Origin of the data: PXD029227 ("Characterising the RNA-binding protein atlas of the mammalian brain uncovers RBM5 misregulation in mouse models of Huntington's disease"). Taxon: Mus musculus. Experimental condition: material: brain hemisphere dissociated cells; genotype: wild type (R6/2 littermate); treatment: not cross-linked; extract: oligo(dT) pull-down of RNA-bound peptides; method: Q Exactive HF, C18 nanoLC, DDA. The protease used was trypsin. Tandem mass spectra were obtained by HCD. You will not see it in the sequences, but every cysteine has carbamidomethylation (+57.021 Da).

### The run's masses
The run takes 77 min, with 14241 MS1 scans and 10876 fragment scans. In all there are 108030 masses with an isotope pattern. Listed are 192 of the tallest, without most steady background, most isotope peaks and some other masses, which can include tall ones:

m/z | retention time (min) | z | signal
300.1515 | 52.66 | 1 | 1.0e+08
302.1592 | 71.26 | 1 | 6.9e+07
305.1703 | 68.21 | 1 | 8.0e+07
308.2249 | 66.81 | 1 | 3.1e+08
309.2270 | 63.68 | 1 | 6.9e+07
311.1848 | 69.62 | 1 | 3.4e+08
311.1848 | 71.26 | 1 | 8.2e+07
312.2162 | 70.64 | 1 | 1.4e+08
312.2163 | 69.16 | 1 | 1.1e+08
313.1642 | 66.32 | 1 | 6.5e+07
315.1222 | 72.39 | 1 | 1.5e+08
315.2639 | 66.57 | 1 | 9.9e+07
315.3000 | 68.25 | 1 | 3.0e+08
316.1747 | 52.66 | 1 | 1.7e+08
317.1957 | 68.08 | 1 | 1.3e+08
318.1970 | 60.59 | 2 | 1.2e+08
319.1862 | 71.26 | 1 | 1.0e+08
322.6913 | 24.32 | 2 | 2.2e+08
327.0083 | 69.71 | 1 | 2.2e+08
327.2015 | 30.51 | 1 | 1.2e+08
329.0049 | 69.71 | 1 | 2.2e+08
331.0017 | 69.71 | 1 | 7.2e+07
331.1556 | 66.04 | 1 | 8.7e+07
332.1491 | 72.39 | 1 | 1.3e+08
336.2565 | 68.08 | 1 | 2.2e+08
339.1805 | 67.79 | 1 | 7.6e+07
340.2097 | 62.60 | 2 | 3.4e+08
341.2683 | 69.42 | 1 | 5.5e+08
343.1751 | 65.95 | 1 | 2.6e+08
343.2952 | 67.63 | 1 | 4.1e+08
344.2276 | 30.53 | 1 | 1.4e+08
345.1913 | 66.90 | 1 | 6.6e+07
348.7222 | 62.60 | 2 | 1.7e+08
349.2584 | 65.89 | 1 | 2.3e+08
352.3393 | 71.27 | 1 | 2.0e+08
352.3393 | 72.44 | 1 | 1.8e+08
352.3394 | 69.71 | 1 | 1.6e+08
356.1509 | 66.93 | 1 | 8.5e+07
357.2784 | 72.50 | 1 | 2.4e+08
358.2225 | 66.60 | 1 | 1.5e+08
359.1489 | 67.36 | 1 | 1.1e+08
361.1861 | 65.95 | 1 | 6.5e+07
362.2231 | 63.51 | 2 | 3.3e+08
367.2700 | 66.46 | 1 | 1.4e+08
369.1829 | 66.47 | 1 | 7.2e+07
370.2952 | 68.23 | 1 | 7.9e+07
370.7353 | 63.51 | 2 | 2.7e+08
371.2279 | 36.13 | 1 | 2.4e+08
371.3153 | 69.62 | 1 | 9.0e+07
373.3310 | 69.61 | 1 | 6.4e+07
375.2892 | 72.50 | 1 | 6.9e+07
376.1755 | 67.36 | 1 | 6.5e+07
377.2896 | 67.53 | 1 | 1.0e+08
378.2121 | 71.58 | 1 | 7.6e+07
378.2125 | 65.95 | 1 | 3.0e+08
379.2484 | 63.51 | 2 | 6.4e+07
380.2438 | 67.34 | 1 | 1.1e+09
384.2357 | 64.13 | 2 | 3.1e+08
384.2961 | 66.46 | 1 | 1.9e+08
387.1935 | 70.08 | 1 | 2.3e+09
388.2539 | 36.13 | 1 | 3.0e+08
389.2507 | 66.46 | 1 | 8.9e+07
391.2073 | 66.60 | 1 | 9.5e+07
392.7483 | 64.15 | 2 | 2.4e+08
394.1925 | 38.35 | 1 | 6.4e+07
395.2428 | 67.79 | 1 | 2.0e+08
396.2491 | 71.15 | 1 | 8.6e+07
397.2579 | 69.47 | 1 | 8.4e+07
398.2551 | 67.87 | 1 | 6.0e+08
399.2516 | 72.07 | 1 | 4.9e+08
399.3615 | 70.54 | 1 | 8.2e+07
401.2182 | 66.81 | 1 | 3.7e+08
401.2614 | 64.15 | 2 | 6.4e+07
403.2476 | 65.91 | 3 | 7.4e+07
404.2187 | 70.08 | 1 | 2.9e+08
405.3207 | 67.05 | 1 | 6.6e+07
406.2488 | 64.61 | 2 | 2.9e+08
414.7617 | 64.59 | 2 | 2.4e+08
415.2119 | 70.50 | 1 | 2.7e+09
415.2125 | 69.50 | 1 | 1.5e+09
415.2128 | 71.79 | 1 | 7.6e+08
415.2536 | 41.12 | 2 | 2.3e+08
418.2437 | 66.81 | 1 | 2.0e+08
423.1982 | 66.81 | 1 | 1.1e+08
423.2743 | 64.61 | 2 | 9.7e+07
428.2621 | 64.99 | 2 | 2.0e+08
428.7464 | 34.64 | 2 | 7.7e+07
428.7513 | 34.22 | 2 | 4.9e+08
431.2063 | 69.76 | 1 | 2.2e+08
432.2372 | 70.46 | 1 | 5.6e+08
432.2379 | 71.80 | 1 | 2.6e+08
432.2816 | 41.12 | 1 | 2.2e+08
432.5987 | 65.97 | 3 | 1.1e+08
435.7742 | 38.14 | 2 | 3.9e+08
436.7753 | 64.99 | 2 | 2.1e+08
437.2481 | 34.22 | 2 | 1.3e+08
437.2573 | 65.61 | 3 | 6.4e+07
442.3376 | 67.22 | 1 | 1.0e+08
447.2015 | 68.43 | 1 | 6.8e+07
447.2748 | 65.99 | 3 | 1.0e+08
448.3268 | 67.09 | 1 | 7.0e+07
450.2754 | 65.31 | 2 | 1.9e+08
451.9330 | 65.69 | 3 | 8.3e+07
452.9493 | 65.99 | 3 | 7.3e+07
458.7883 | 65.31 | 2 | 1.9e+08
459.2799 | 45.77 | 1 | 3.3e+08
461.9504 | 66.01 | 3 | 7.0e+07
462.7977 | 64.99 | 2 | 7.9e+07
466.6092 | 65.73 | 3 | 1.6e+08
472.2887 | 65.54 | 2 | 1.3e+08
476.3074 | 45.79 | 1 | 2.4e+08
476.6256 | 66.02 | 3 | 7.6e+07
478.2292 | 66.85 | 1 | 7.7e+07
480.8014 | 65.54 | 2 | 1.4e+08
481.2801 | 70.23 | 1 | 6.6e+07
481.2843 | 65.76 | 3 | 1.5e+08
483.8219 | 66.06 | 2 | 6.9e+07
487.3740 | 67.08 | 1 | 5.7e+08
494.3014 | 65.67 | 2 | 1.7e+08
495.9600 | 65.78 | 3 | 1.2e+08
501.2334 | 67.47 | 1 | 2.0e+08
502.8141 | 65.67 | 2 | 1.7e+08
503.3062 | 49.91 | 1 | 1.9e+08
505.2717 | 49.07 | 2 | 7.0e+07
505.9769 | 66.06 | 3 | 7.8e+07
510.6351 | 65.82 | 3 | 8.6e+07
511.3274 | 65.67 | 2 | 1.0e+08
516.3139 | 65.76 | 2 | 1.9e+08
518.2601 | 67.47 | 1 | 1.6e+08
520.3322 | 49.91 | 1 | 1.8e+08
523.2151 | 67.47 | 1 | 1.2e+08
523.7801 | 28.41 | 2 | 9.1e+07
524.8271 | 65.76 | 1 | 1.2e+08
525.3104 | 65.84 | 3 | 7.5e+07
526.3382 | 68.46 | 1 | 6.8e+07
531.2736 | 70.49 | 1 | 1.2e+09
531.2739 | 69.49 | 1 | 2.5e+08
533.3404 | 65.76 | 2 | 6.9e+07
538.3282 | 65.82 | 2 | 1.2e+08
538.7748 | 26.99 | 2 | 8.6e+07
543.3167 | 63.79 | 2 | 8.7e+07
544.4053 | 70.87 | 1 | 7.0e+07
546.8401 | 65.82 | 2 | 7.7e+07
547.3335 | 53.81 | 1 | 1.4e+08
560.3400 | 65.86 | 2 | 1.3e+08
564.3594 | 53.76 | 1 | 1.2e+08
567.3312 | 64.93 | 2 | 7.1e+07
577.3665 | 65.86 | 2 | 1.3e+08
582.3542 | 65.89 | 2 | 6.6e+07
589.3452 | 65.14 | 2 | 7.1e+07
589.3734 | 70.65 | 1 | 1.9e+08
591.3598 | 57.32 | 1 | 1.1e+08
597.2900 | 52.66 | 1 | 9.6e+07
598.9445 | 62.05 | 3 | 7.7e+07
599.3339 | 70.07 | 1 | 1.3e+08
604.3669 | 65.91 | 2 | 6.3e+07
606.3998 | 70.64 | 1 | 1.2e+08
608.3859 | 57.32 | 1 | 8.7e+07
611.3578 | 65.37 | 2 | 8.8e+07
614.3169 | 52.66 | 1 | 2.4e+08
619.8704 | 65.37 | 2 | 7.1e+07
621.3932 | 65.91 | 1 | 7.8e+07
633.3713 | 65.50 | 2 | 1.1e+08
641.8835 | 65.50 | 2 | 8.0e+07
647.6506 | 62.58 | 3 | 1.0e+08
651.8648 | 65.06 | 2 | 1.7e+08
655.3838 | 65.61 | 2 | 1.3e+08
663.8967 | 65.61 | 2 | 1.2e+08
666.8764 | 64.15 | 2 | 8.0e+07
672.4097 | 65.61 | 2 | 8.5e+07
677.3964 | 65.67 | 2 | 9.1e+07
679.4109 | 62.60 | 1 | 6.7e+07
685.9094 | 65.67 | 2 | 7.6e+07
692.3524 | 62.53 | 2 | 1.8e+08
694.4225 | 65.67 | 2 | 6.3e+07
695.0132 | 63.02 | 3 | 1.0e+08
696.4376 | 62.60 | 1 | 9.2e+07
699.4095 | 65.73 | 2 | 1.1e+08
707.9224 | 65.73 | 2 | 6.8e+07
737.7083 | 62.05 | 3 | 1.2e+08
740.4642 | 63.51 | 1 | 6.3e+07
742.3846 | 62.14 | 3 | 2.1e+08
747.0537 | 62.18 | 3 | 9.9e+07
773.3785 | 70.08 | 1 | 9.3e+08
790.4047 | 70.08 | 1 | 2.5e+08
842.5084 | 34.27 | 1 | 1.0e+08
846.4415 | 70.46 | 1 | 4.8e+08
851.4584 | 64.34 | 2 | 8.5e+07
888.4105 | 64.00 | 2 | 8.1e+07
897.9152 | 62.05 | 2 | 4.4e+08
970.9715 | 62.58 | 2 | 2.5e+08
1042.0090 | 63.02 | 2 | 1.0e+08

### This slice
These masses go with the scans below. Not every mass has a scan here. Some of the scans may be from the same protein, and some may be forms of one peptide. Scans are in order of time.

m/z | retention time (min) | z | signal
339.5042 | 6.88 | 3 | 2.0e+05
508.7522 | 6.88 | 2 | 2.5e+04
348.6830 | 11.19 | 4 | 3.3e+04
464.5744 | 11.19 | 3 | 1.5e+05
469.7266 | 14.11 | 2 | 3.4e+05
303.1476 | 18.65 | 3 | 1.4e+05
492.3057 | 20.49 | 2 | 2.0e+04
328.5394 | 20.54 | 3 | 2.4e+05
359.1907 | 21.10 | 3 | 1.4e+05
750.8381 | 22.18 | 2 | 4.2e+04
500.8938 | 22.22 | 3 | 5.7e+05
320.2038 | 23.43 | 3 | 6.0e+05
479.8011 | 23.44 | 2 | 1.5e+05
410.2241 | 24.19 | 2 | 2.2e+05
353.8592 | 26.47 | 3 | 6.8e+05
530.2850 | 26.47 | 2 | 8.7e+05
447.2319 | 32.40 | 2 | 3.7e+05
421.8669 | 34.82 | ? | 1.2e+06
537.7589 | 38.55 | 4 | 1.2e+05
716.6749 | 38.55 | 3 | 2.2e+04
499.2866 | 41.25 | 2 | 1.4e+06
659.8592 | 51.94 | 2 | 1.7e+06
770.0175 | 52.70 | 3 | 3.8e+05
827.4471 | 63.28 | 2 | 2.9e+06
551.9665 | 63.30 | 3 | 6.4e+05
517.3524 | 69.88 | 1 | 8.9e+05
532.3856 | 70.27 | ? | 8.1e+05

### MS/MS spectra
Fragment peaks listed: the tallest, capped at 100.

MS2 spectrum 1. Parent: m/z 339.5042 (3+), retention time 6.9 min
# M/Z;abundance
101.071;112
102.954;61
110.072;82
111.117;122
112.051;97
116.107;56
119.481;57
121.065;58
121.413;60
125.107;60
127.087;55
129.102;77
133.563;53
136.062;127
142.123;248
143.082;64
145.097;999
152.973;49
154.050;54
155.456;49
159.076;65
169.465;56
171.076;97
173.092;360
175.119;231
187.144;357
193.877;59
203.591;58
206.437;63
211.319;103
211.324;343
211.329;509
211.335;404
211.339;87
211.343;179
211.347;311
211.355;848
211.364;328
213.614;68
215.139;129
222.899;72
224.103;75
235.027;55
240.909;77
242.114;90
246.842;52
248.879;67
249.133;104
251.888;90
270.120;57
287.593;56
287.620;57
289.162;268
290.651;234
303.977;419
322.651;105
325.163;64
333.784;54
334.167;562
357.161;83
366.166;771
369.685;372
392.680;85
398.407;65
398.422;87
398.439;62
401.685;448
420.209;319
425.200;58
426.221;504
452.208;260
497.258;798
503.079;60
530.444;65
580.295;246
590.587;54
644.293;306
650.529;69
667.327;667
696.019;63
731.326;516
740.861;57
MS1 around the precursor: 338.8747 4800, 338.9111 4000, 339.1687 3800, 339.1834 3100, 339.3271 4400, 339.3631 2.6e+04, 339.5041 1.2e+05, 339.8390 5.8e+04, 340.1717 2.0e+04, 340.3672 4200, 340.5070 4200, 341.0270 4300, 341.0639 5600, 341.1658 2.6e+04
Best hit: ITASM[Oxidation]AHNR
Chance of being right: 0.99
Runners-up: -
Fragment assignments:
| m/z | ion |
|---|---|
| 110.072 | Imm-H |
| 175.119 | y1 |
| 187.144 | a2 |
| 213.614 | y3++ |
| 215.139 | b2 |
| 249.133 | y4++ |
| 289.162 | y2 |
| 290.651 | y5-CH4SO++ |
| 322.651 | y5++ |
| 334.167 | y6-CH4SO++ |
| 357.161 | y6-H2O++ |
| 366.166 | y6++ |
| 369.685 | y7-CH4SO++ |
| 392.680 | y7-H2O++ |
| 401.685 | y7++ |
| 420.209 | y8-CH4SO++ |
| 426.221 | y3 |
| 452.208 | y8++ |
| 497.258 | y4 |
| 580.295 | y5-CH4SO |
| 644.293 | y5 |
| 667.327 | y6-CH4SO |
| 731.326 | y6 |

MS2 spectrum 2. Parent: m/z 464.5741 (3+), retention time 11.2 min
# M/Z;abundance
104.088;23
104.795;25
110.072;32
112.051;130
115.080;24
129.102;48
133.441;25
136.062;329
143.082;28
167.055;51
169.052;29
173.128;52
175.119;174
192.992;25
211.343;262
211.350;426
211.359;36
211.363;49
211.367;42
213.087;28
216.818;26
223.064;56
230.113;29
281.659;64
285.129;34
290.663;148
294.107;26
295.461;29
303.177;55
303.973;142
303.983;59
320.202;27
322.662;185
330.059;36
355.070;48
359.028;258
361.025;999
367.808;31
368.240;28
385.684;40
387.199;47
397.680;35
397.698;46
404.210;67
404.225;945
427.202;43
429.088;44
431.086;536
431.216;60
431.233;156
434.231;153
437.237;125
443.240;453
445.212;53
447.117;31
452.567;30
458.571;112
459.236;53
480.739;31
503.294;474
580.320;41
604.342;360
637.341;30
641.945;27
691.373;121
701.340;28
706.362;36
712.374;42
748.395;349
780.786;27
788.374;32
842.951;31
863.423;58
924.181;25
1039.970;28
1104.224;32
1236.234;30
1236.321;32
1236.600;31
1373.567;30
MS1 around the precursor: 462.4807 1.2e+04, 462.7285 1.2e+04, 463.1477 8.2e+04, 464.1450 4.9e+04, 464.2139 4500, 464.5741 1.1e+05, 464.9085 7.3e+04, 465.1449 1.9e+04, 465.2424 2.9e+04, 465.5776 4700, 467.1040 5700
Best hit: M[Oxidation]RKPDGSTVTQR
Chance of being right: 0.99
Runners-up: -
Fragment assignments:
| m/z | ion |
|---|---|
| 175.119 | y1 |
| 303.177 | y2 |
| 322.662 | b5++ |
| 368.240 | b3-CH4SO |
| 385.684 | b7-H2O++ |
| 387.199 | y3-NH3 |
| 404.225 | y3 |
| 443.240 | precursor-CH4SO+++ |
| 445.212 | b8++ |
| 458.571 | precursor-H2O+++ |
| 480.739 | y9++ |
| 503.294 | y4 |
| 580.320 | b5-CH4SO |
| 604.342 | y5 |
| 637.341 | b6-CH4SO |
| 691.373 | y6 |
| 701.340 | b6 |
| 748.395 | y7 |
| 788.374 | b7 |
| 863.423 | y8 |

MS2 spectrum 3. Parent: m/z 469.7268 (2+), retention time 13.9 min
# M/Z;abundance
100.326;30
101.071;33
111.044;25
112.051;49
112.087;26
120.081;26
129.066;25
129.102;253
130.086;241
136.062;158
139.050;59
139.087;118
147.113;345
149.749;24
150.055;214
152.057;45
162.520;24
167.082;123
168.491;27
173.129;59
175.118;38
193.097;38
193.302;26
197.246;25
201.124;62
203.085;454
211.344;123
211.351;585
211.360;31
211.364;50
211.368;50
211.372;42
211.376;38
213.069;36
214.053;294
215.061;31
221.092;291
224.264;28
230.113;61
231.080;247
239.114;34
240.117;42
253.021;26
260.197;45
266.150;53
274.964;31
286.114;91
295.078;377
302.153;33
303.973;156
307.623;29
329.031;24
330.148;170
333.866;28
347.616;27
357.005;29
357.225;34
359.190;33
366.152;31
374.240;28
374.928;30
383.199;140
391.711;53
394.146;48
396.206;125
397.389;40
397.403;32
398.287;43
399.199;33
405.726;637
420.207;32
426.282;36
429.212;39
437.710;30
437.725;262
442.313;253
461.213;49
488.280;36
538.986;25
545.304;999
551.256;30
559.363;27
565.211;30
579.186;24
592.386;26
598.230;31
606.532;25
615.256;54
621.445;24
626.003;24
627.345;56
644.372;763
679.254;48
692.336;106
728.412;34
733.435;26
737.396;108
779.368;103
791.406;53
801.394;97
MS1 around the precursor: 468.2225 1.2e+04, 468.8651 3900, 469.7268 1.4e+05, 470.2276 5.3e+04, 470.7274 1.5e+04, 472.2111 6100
Best hit: M[Oxidation]M[Oxidation]VGNNLK
Chance of being right: 0.99
Runners-up: -
Fragment assignments:
| m/z | ion |
|---|---|
| 129.102 | y1-H2O |
| 130.086 | y1-NH3 |
| 147.113 | y1 |
| 231.080 | b2-CH4SO |
| 260.197 | y2 |
| 286.114 | GNN internal |
| 295.078 | b2 |
| 330.148 | b3-CH4SO |
| 366.152 | a3 |
| 374.240 | y3 |
| 394.146 | b3 |
| 396.206 | y7++ |
| 399.199 | GNNL internal |
| 437.725 | precursor-CH4SO++ |
| 461.213 | precursor-NH3++ |
| 488.280 | y4 |
| 545.304 | y5 |
| 565.211 | b5 |
| 615.256 | b6-CH4SO |
| 627.345 | y6-NH3 |
| 644.372 | y6 |
| 679.254 | b6 |
| 791.406 | y7 |

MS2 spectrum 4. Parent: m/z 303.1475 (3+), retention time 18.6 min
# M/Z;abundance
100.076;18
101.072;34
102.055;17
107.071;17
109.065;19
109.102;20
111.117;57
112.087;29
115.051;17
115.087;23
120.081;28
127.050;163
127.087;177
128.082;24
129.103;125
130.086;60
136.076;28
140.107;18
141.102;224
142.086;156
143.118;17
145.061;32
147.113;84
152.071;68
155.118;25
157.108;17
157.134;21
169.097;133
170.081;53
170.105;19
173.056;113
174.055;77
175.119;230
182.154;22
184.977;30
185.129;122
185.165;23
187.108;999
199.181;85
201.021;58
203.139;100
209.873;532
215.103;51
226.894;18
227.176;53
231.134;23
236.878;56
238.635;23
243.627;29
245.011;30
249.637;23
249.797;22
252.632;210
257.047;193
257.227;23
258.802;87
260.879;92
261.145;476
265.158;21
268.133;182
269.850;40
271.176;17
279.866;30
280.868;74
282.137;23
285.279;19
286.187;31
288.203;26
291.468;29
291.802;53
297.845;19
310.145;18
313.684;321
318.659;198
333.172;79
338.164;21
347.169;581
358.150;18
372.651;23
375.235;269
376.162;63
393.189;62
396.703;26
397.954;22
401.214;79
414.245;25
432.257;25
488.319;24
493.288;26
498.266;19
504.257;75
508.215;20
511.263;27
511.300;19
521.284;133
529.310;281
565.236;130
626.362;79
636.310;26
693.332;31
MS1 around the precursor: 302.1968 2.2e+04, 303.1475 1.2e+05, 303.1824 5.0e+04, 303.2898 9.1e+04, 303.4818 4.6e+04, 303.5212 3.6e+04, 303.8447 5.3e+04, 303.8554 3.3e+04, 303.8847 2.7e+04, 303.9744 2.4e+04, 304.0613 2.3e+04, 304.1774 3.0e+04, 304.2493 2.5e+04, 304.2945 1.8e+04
Best hit: DVGDW[Dioxidation]RK
Chance of being right: 0.90
Runners-up: -
Fragment assignments:
| m/z | ion |
|---|---|
| 112.087 | Imm-R-NH3 |
| 129.103 | y1-H2O |
| 130.086 | y1-NH3 |
| 147.113 | y1 |
| 187.108 | a2 |
| 215.103 | b2 |
| 252.632 | y3-NH3++ |
| 261.145 | y3++ |
| 286.187 | y2-NH3 |
| 310.145 | y4-NH3++ |
| 318.659 | y4++ |
| 338.164 | y5-H2O++ |
| 347.169 | y5++ |
| 372.651 | b6-NH3++ |
| 396.703 | y6++ |
| 504.257 | y3-NH3 |
| 521.284 | y3 |
| 636.310 | y4 |
| 693.332 | y5 |

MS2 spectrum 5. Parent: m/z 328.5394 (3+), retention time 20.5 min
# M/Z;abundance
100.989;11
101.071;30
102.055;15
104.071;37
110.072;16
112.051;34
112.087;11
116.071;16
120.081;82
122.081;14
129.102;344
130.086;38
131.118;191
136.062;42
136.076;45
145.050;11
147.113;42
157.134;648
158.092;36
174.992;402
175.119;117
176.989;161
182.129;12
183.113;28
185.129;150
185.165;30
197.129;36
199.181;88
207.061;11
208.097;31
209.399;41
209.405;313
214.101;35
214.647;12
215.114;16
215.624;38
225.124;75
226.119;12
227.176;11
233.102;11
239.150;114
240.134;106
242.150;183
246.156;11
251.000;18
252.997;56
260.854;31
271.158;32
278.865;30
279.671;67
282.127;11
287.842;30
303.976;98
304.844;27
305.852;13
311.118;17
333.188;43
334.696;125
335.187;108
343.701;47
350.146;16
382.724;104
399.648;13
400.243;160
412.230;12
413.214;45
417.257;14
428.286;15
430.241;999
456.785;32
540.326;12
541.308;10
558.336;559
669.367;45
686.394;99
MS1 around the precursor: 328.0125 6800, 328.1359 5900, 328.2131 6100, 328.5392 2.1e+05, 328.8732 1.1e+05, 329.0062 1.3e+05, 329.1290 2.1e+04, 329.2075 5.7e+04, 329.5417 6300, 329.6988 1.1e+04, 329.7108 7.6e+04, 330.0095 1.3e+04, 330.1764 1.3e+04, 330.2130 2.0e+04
Best hit: ALLQKPSAR
Chance of being right: 0.99
Runners-up: -
Fragment assignments:
| m/z | ion |
|---|---|
| 101.071 | Imm-Q |
| 112.087 | Imm-R-NH3 |
| 157.134 | a2 |
| 158.092 | y1-NH3 |
| 175.119 | y1 |
| 185.129 | b2 |
| 199.181 | LL-CO internal |
| 215.624 | y4++ |
| 227.176 | LL internal |
| 242.150 | LQ internal |
| 246.156 | y2 |
| 271.158 | y5-NH3++ |
| 279.671 | y5++ |
| 333.188 | y3 |
| 334.696 | y6-H2O++ |
| 335.187 | y6-NH3++ |
| 343.701 | y6++ |
| 400.243 | y7++ |
| 412.230 | y4-H2O |
| 413.214 | y4-NH3 |
| 430.241 | y4 |
| 456.785 | y8++ |
| 540.326 | y5-H2O |
| 541.308 | y5-NH3 |
| 558.336 | y5 |
| 669.367 | y6-NH3 |
| 686.394 | y6 |

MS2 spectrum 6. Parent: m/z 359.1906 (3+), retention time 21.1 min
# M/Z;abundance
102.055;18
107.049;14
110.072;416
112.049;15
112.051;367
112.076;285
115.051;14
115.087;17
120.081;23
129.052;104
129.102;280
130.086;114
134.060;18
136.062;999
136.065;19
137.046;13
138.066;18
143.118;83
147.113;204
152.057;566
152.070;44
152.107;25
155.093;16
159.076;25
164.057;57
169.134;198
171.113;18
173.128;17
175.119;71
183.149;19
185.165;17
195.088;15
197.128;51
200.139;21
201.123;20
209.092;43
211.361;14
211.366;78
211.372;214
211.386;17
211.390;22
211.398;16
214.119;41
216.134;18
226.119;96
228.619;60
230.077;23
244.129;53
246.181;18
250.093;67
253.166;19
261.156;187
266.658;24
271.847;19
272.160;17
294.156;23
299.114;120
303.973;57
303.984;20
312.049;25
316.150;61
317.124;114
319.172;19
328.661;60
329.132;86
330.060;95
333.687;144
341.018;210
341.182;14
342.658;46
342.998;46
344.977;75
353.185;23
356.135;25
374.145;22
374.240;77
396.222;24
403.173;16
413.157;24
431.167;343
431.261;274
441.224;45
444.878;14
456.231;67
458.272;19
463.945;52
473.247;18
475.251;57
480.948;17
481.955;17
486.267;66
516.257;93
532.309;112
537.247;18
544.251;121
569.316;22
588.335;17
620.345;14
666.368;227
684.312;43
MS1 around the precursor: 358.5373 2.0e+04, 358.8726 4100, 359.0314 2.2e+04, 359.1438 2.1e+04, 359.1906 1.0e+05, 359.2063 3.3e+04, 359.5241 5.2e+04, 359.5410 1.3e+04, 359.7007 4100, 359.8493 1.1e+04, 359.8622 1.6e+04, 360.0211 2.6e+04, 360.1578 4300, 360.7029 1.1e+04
Best hit: H[Oxidation]YGGLTGLNK
Chance of being right: 0.70
Runners-up: something else (0.30)
Fragment assignments:
| m/z | ion |
|---|---|
| 110.072 | Imm-H |
| 129.102 | y1-H2O |
| 130.086 | y1-NH3 |
| 147.113 | y1 |
| 216.134 | y4++ |
| 244.129 | y2-NH3 |
| 261.156 | y2 |
| 266.658 | y5++ |
| 272.160 | GLT internal |
| 299.114 | b2-H2O |
| 317.124 | b2 |
| 342.658 | b7-H2O++ |
| 353.185 | precursor-H2O+++ |
| 356.135 | b3-H2O |
| 374.145 | b3 |
| 374.240 | y3 |
| 403.173 | a4 |
| 413.157 | b4-H2O |
| 431.167 | b4 |
| 431.261 | y4 |
| 516.257 | a5 |
| 532.309 | y5 |
| 544.251 | b5 |
| 684.312 | b7-H2O |

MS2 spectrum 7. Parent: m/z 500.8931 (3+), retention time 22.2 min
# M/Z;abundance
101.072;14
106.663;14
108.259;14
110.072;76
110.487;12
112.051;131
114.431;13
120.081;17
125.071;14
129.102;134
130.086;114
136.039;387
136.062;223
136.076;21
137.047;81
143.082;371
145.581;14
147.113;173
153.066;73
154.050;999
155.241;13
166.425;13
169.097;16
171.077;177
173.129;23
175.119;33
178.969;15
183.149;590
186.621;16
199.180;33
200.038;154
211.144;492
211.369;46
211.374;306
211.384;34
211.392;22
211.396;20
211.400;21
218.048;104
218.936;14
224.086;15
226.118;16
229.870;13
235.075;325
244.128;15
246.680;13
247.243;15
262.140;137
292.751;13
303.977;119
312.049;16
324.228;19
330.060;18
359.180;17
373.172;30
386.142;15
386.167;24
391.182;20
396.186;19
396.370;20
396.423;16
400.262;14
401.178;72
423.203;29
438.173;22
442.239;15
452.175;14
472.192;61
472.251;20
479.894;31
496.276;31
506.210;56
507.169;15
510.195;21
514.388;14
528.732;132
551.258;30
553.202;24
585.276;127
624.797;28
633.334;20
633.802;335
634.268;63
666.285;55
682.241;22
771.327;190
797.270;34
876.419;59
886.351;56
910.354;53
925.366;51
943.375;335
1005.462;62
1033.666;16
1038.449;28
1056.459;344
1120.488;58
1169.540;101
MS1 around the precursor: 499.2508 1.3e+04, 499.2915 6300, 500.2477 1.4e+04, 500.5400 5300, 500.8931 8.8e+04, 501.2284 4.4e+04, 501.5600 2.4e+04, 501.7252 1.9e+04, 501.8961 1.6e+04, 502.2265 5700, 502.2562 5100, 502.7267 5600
Best hit: SM[Oxidation]PLIGDHQDEDK
Chance of being right: 0.99
Runners-up: -
Fragment assignments:
| m/z | ion |
|---|---|
| 101.072 | Imm-Q |
| 110.072 | Imm-H |
| 129.102 | y1-H2O |
| 130.086 | y1-NH3 |
| 147.113 | y1 |
| 171.077 | b2-CH4SO |
| 235.075 | b2 |
| 244.128 | y2-H2O |
| 262.140 | y2 |
| 324.228 | PLI internal |
| 373.172 | y3-H2O |
| 386.167 | y6++ |
| 391.182 | y3 |
| 438.173 | GDHQ internal |
| 472.192 | y8++ |
| 496.276 | PLIGD internal |
| 506.210 | y4 |
| 510.195 | HQDE internal |
| 528.732 | y9++ |
| 585.276 | y10++ |
| 624.797 | y11-H2O++ |
| 633.334 | PLIGDH internal |
| 633.802 | y11++ |
| 634.268 | y5 |
| 771.327 | y6 |
| 886.351 | y7 |
| 925.366 | y8-H2O |
| 943.375 | y8 |
| 1038.449 | y9-H2O |
| 1056.459 | y9 |
| 1169.540 | y10 |

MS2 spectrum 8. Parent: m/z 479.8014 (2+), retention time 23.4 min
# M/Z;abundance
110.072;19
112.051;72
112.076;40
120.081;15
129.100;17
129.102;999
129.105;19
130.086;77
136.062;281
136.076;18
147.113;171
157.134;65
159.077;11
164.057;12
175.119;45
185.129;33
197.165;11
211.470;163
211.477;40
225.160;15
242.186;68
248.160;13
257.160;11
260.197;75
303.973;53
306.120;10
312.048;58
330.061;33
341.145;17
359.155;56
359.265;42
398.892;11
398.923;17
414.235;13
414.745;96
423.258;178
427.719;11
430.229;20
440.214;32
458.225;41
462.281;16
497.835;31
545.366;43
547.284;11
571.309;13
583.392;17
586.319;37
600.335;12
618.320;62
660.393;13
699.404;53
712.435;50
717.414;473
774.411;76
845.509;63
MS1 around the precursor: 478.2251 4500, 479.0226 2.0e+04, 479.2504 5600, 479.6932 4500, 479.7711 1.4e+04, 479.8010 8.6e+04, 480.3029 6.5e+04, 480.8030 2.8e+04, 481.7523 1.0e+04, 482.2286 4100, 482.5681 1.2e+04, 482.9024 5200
Best hit: LKGDSVVLK
Chance of being right: 0.99
Runners-up: -
Fragment assignments:
| m/z | ion |
|---|---|
| 129.102 | y1-H2O |
| 130.086 | y1-NH3 |
| 147.113 | y1 |
| 225.160 | b2-NH3 |
| 242.186 | b2 |
| 260.197 | y2 |
| 359.155 | GDSV internal |
| 359.265 | y3 |
| 414.235 | b4 |
| 414.745 | y8-NH3++ |
| 423.258 | y8++ |
| 545.366 | y5 |
| 600.335 | b6 |
| 660.393 | y6 |
| 699.404 | b7 |
| 717.414 | y7 |
| 845.509 | y8 |

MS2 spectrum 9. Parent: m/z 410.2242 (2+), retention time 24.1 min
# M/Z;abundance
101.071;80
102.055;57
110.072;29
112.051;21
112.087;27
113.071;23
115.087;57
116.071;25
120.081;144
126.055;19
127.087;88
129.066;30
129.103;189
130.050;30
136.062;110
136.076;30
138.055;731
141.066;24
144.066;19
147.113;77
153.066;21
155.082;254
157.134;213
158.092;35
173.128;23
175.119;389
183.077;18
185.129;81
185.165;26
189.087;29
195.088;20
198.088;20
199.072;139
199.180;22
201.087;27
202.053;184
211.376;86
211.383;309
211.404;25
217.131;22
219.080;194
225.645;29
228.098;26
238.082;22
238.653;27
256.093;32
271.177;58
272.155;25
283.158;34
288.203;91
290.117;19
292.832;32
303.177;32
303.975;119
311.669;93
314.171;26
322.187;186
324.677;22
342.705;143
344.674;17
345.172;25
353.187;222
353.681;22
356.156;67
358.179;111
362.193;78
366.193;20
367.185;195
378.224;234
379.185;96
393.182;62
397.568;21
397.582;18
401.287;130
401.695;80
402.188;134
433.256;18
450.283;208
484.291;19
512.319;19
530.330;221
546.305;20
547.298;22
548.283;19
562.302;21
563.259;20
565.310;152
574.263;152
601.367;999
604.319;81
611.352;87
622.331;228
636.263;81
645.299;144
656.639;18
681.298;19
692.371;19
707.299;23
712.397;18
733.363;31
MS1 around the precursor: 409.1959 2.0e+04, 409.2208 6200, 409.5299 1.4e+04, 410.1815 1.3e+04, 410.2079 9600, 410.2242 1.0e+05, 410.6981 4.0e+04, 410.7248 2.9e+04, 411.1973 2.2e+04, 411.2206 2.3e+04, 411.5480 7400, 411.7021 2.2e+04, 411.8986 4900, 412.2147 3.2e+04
Best hit: AM[Oxidation]AEILR
Chance of being right: 0.99
Runners-up: -
Fragment assignments:
| m/z | ion |
|---|---|
| 102.055 | Imm-E |
| 112.087 | Imm-R-NH3 |
| 155.082 | b2-CH4SO |
| 158.092 | y1-NH3 |
| 175.119 | y1 |
| 219.080 | b2 |
| 271.177 | y2-NH3 |
| 288.203 | y2 |
| 290.117 | b3 |
| 314.171 | AEI internal |
| 366.193 | y6-NH3++ |
| 378.224 | precursor-CH4SO++ |
| 401.287 | y3 |
| 512.319 | y4-H2O |
| 530.330 | y4 |
| 601.367 | y5 |

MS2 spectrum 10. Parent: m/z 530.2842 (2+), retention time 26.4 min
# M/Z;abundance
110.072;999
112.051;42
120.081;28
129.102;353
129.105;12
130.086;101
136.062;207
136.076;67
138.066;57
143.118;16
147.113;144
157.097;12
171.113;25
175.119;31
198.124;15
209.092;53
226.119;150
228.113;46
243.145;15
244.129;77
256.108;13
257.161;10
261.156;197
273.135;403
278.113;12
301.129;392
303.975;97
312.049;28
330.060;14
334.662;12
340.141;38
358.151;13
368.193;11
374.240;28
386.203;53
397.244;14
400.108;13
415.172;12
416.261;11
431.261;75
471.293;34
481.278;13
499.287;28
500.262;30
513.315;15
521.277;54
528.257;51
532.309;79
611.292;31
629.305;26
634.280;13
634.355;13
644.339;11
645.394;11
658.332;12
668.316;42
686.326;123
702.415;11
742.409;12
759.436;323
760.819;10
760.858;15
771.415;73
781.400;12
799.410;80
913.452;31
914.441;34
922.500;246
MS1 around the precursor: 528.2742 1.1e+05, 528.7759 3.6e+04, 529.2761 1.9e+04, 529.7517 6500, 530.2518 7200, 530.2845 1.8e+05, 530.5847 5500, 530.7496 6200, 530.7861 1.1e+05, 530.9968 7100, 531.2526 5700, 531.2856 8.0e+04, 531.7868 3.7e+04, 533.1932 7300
Best hit: HYGGLTGLNK
Chance of being right: 0.99
Runners-up: -
Fragment assignments:
| m/z | ion |
|---|---|
| 110.072 | Imm-H |
| 129.102 | y1-H2O |
| 130.086 | y1-NH3 |
| 136.076 | Imm-Y |
| 143.118 | GL-CO internal |
| 147.113 | y1 |
| 171.113 | GL internal |
| 243.145 | y2-H2O |
| 244.129 | y2-NH3 |
| 261.156 | y2 |
| 273.135 | a2 |
| 278.113 | YGG internal |
| 301.129 | b2 |
| 334.662 | b7-H2O++ |
| 340.141 | b3-H2O |
| 358.151 | b3 |
| 374.240 | y3 |
| 386.203 | TGLN internal |
| 415.172 | b4 |
| 431.261 | y4 |
| 500.262 | a5 |
| 521.277 | precursor-H2O++ |
| 528.257 | b5 |
| 532.309 | y5 |
| 611.292 | b6-H2O |
| 629.305 | b6 |
| 645.394 | y6 |
| 658.332 | a7 |
| 668.316 | b7-H2O |
| 686.326 | b7 |
| 702.415 | y7 |
| 742.409 | y8-NH3 |
| 759.436 | y8 |
| 771.415 | a8 |
| 781.400 | b8-H2O |
| 799.410 | b8 |
| 913.452 | b9 |
| 922.500 | y9 |

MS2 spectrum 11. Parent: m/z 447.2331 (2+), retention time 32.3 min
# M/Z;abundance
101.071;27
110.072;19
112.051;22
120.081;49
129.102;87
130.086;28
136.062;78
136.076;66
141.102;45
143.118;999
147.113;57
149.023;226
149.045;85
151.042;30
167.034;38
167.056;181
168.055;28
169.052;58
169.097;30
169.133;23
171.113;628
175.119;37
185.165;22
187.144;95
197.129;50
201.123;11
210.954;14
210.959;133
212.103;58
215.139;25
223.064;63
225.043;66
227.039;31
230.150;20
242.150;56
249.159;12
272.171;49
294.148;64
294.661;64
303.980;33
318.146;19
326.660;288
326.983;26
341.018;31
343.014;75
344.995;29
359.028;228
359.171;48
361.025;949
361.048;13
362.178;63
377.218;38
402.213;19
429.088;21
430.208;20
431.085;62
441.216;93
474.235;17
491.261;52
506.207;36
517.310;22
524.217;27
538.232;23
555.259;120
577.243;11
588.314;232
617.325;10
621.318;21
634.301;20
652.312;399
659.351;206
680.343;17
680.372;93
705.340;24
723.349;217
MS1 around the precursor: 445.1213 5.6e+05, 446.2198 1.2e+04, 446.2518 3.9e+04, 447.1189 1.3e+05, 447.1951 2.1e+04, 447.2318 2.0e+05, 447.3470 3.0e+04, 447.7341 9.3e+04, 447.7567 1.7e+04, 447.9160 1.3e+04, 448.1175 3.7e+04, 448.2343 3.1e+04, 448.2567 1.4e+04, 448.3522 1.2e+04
Best hit: GLAPNFM[Oxidation]K
Chance of being right: 0.50
Runners-up: GIAPNFM[Oxidation]K (0.50)
The sequence fits with Ile and with Leu.
Fragment assignments under the best match:
| m/z | ion |
|---|---|
| 120.081 | Imm-F |
| 129.102 | y1-H2O |
| 130.086 | y1-NH3 |
| 141.102 | AP-CO internal |
| 143.118 | a2 |
| 147.113 | y1 |
| 169.097 | AP internal |
| 171.113 | b2 |
| 212.103 | PN internal |
| 230.150 | y2-CH4SO |
| 242.150 | b3 |
| 294.148 | y2 |
| 294.661 | y5-CH4SO++ |
| 318.146 | y5-NH3++ |
| 326.660 | y5++ |
| 359.171 | PNF internal |
| 362.178 | y6++ |
| 377.218 | y3-CH4SO |
| 430.208 | APNF internal |
| 441.216 | y3 |
| 491.261 | y4-CH4SO |
| 506.207 | PNFM[Oxidation] internal |
| 538.232 | y4-NH3 |
| 555.259 | y4 |
| 588.314 | y5-CH4SO |
| 652.312 | y5 |
| 659.351 | y6-CH4SO |
| 723.349 | y6 |

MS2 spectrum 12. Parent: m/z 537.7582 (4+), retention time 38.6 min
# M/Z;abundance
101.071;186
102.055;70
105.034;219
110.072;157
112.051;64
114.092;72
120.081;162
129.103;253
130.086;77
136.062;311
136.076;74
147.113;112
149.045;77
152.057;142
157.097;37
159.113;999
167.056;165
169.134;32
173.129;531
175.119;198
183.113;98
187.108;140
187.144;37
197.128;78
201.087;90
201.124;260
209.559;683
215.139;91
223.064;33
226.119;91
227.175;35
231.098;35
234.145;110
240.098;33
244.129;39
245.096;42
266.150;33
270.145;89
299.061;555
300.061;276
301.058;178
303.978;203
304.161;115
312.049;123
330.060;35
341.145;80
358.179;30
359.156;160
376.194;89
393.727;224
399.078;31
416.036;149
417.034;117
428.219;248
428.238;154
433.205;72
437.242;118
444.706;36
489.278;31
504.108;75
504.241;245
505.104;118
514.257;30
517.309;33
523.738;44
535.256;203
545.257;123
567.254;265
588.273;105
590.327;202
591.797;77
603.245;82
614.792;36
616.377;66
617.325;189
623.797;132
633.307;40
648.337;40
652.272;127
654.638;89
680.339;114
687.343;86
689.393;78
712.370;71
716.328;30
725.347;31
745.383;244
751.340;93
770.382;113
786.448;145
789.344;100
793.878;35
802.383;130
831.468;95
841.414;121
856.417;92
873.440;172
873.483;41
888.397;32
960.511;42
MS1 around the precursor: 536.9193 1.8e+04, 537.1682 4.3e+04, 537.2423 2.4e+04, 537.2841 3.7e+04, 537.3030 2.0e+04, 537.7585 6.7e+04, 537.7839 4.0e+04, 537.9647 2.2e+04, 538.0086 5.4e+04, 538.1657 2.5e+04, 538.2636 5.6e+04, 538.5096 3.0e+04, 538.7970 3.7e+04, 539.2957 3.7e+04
Best hit: SVDKDPM[Oxidation]LLSGTHVM[Oxidation]EGSGR
Chance of being right: 0.99
Runners-up: -
Fragment assignments:
| m/z | ion |
|---|---|
| 102.055 | Imm-E |
| 110.072 | Imm-H |
| 159.113 | a2 |
| 175.119 | y1 |
| 187.108 | b2 |
| 358.179 | y4-H2O |
| 359.156 | DKD internal |
| 376.194 | y4 |
| 444.706 | y8++ |
| 523.738 | y10++ |
| 535.256 | y15+++ |
| 545.257 | b5 |
| 567.254 | y11++ |
| 588.273 | y6-CH4SO |
| 591.797 | y12-CH4SO++ |
| 614.792 | y12-H2O++ |
| 623.797 | y12++ |
| 648.337 | y13-CH4SO++ |
| 652.272 | y6 |
| 654.638 | y18+++ |
| 680.339 | y13++ |
| 687.343 | y7-CH4SO |
| 725.347 | b7-CH4SO |
| 751.340 | y7 |
| 770.382 | y15-CH4SO++ |
| 789.344 | b7 |
| 802.383 | y15++ |
| 888.397 | y8 |

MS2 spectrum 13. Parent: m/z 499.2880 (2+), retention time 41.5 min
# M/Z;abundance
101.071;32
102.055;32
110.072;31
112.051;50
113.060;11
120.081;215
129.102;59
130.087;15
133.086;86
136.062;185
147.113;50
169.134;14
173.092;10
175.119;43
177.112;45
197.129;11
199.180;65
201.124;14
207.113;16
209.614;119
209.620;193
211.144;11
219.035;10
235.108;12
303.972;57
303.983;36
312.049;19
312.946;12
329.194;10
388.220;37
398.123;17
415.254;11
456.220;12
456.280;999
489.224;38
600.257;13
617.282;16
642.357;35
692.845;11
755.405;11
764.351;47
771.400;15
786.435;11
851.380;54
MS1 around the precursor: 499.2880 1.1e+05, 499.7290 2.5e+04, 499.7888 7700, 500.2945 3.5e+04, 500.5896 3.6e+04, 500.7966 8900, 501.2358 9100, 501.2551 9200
Best hit: no reliable match

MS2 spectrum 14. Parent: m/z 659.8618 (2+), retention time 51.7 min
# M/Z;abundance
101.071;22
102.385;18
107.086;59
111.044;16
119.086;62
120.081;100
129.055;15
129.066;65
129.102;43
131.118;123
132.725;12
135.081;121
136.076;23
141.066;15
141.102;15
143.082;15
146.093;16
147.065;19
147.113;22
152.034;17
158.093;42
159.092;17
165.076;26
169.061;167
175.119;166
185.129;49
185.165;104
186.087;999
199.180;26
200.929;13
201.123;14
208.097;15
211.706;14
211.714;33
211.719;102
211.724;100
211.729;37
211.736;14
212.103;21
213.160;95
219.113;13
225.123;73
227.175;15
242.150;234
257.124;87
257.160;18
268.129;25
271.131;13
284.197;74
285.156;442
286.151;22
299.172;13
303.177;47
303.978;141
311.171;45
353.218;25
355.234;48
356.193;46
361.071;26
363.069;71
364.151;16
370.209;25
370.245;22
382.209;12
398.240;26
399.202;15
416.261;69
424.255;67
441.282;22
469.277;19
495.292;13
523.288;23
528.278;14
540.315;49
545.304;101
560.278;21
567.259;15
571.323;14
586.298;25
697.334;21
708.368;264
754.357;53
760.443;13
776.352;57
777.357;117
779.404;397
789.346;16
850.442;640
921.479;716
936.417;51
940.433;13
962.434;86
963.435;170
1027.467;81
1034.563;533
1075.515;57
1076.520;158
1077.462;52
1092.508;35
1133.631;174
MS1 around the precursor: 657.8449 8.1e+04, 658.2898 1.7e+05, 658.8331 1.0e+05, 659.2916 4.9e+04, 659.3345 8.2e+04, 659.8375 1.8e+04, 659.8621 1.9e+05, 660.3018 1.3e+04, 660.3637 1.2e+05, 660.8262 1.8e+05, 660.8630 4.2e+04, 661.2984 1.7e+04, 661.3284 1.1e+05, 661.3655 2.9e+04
Best hit: GQVLAAAYELQR
Chance of being right: 0.99
Runners-up: -
Fragment assignments:
| m/z | ion |
|---|---|
| 101.071 | Imm-Q |
| 136.076 | Imm-Y |
| 143.082 | AA internal |
| 158.093 | a2 |
| 169.061 | b2-NH3 |
| 175.119 | y1 |
| 185.129 | LA internal |
| 185.165 | VL-CO internal |
| 186.087 | b2 |
| 213.160 | VL internal |
| 242.150 | LQ internal |
| 257.160 | a3 |
| 268.129 | b3-NH3 |
| 284.197 | VLA internal |
| 285.156 | b3 |
| 286.151 | y2-NH3 |
| 303.177 | y2 |
| 355.234 | VLAA internal |
| 364.151 | AYE internal |
| 370.245 | a4 |
| 398.240 | b4 |
| 416.261 | y3 |
| 441.282 | a5 |
| 469.277 | b5 |
| 523.288 | b6-NH3 |
| 528.278 | y4-NH3 |
| 540.315 | b6 |
| 545.304 | y4 |
| 708.368 | y5 |
| 779.404 | y6 |
| 850.442 | y7 |
| 921.479 | y8 |
| 1034.563 | y9 |
| 1133.631 | y10 |

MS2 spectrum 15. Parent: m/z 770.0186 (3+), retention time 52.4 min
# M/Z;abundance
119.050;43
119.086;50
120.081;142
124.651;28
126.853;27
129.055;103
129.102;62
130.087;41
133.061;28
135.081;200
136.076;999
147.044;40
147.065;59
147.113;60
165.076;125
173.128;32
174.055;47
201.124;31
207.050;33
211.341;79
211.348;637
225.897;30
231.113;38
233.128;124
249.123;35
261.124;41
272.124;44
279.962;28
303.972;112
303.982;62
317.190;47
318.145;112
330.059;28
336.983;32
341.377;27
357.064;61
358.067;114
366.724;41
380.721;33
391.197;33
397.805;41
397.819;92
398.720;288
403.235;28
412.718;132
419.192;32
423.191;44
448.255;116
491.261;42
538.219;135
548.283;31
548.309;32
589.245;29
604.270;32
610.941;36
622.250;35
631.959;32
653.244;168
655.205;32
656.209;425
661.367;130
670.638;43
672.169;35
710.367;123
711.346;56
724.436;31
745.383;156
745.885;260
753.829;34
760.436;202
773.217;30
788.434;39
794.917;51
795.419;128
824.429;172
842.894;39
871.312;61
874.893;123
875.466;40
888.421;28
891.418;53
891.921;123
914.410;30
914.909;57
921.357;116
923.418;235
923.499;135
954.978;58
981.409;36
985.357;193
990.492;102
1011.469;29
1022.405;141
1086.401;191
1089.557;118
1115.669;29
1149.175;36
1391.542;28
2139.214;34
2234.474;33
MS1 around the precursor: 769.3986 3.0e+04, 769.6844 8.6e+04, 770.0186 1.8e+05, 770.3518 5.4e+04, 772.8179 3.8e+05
Best hit: none found

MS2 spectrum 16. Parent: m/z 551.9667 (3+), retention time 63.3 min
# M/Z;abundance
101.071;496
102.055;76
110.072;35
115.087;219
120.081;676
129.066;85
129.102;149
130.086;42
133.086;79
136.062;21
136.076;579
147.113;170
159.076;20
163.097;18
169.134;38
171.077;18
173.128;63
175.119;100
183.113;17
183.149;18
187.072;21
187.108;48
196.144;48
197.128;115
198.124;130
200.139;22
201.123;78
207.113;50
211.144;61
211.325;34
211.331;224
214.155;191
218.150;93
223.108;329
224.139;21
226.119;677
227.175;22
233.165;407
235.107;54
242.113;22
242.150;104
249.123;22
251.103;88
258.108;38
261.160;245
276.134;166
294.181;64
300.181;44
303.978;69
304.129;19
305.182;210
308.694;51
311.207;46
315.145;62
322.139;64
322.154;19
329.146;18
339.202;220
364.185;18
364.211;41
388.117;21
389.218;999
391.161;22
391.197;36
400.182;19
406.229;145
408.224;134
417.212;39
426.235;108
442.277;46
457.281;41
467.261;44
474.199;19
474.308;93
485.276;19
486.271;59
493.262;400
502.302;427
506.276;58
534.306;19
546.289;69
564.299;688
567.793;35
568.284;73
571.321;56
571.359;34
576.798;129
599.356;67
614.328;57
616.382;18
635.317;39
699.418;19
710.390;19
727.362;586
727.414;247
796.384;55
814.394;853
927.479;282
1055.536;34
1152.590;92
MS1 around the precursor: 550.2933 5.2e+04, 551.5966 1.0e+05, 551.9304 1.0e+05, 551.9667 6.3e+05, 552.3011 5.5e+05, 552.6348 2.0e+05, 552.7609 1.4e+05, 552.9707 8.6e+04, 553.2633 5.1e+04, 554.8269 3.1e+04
Best hit: LFQIPQISYASTSAK
Chance of being right: 0.99
Runners-up: -
Fragment assignments:
| m/z | ion |
|---|---|
| 101.071 | Imm-Q |
| 120.081 | Imm-F |
| 129.102 | y1-H2O |
| 130.086 | y1-NH3 |
| 136.076 | Imm-Y |
| 147.113 | y1 |
| 159.076 | AS internal |
| 183.149 | IP-CO internal |
| 198.124 | PQ-CO internal |
| 200.139 | y2-H2O |
| 201.123 | y2-NH3 |
| 207.113 | YA-CO internal |
| 211.144 | IP internal |
| 214.155 | QI-CO internal |
| 218.150 | y2 |
| 223.108 | SY-CO internal |
| 226.119 | PQ internal |
| 233.165 | a2 |
| 235.107 | YA internal |
| 242.150 | QI internal |
| 251.103 | SY internal |
| 261.160 | b2 |
| 276.134 | FQ internal |
| 304.129 | SYA-H2O internal |
| 305.182 | y3 |
| 322.139 | SYA internal |
| 339.202 | QIP internal |
| 364.185 | y7++ |
| 389.218 | b3 |
| 406.229 | y4 |
| 426.235 | PQIS internal |
| 467.261 | QIPQ internal |
| 474.308 | a4 |
| 485.276 | b4-NH3 |
| 486.271 | FQIP internal |
| 493.262 | y5 |
| 502.302 | b4 |
| 546.289 | precursor-NH3+++ |
| 564.299 | y6 |
| 567.793 | y11-H2O++ |
| 568.284 | y11-NH3++ |
| 571.359 | a5 |
| 576.798 | y11++ |
| 599.356 | b5 |
| 699.418 | a6 |
| 710.390 | b6-NH3 |
| 727.362 | y7 |
| 727.414 | b6 |
| 796.384 | y8-H2O |
| 814.394 | y8 |
| 927.479 | y9 |
| 1055.536 | y10 |
| 1152.590 | y11 |

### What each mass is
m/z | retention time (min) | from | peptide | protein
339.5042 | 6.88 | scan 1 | ITASM[Oxidation]AHNR | Slc4a1
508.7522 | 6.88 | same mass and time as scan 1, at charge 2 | ITASM[Oxidation]AHNR | Slc4a1
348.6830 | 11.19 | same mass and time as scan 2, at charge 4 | M[Oxidation]RKPDGSTVTQR | Pdxk
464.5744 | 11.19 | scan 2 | M[Oxidation]RKPDGSTVTQR | Pdxk
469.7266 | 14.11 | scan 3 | M[Oxidation]M[Oxidation]VGNNLK | Ppp3r1 (or a close relative)
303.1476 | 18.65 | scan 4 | DVGDW[Dioxidation]RK | Tnni2
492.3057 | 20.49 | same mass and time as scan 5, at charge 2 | ALLQKPSAR | Grm2
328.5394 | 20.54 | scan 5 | ALLQKPSAR | Grm2
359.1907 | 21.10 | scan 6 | H[Oxidation]YGGLTGLNK (uncertain) | Pgam1 (or a close relative), if the peptide is right
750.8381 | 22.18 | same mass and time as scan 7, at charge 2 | SM[Oxidation]PLIGDHQDEDK | Syn1
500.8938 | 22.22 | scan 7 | SM[Oxidation]PLIGDHQDEDK | Syn1
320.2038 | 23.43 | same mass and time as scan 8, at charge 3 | LKGDSVVLK | Igsf8
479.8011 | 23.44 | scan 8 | LKGDSVVLK | Igsf8
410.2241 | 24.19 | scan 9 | AM[Oxidation]AEILR | Grm2 (or a close relative)
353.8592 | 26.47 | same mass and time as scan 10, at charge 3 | HYGGLTGLNK | Pgam1 (or a close relative)
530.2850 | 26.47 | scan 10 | HYGGLTGLNK | Pgam1 (or a close relative)
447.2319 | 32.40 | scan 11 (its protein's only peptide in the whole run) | GLAPNFM[Oxidation]K (I or L uncertain) | Slc25a25 (or a close relative) (rests on one peptide)
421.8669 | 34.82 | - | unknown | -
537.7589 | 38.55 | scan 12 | SVDKDPM[Oxidation]LLSGTHVM[Oxidation]EGSGR | Atp2b2
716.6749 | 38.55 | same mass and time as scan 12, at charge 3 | SVDKDPM[Oxidation]LLSGTHVM[Oxidation]EGSGR | Atp2b2
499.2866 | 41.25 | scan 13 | unknown | -
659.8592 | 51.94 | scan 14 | GQVLAAAYELQR | Sptbn2
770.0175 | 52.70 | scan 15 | unknown | -
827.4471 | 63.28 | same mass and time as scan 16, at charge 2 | LFQIPQISYASTSAK | Grm2 (or a close relative)
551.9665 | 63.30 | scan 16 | LFQIPQISYASTSAK | Grm2 (or a close relative)
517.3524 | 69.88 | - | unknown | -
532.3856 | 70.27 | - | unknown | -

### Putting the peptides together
- Scans 5, 9 and 16: 3 peptides of Metabotropic glutamate receptor 2 (Grm2, Q14BI2). These scans cover residues 157-171, 194-200 and 256-264 of its 872 residues. 2 of the peptides could also come from a close relative.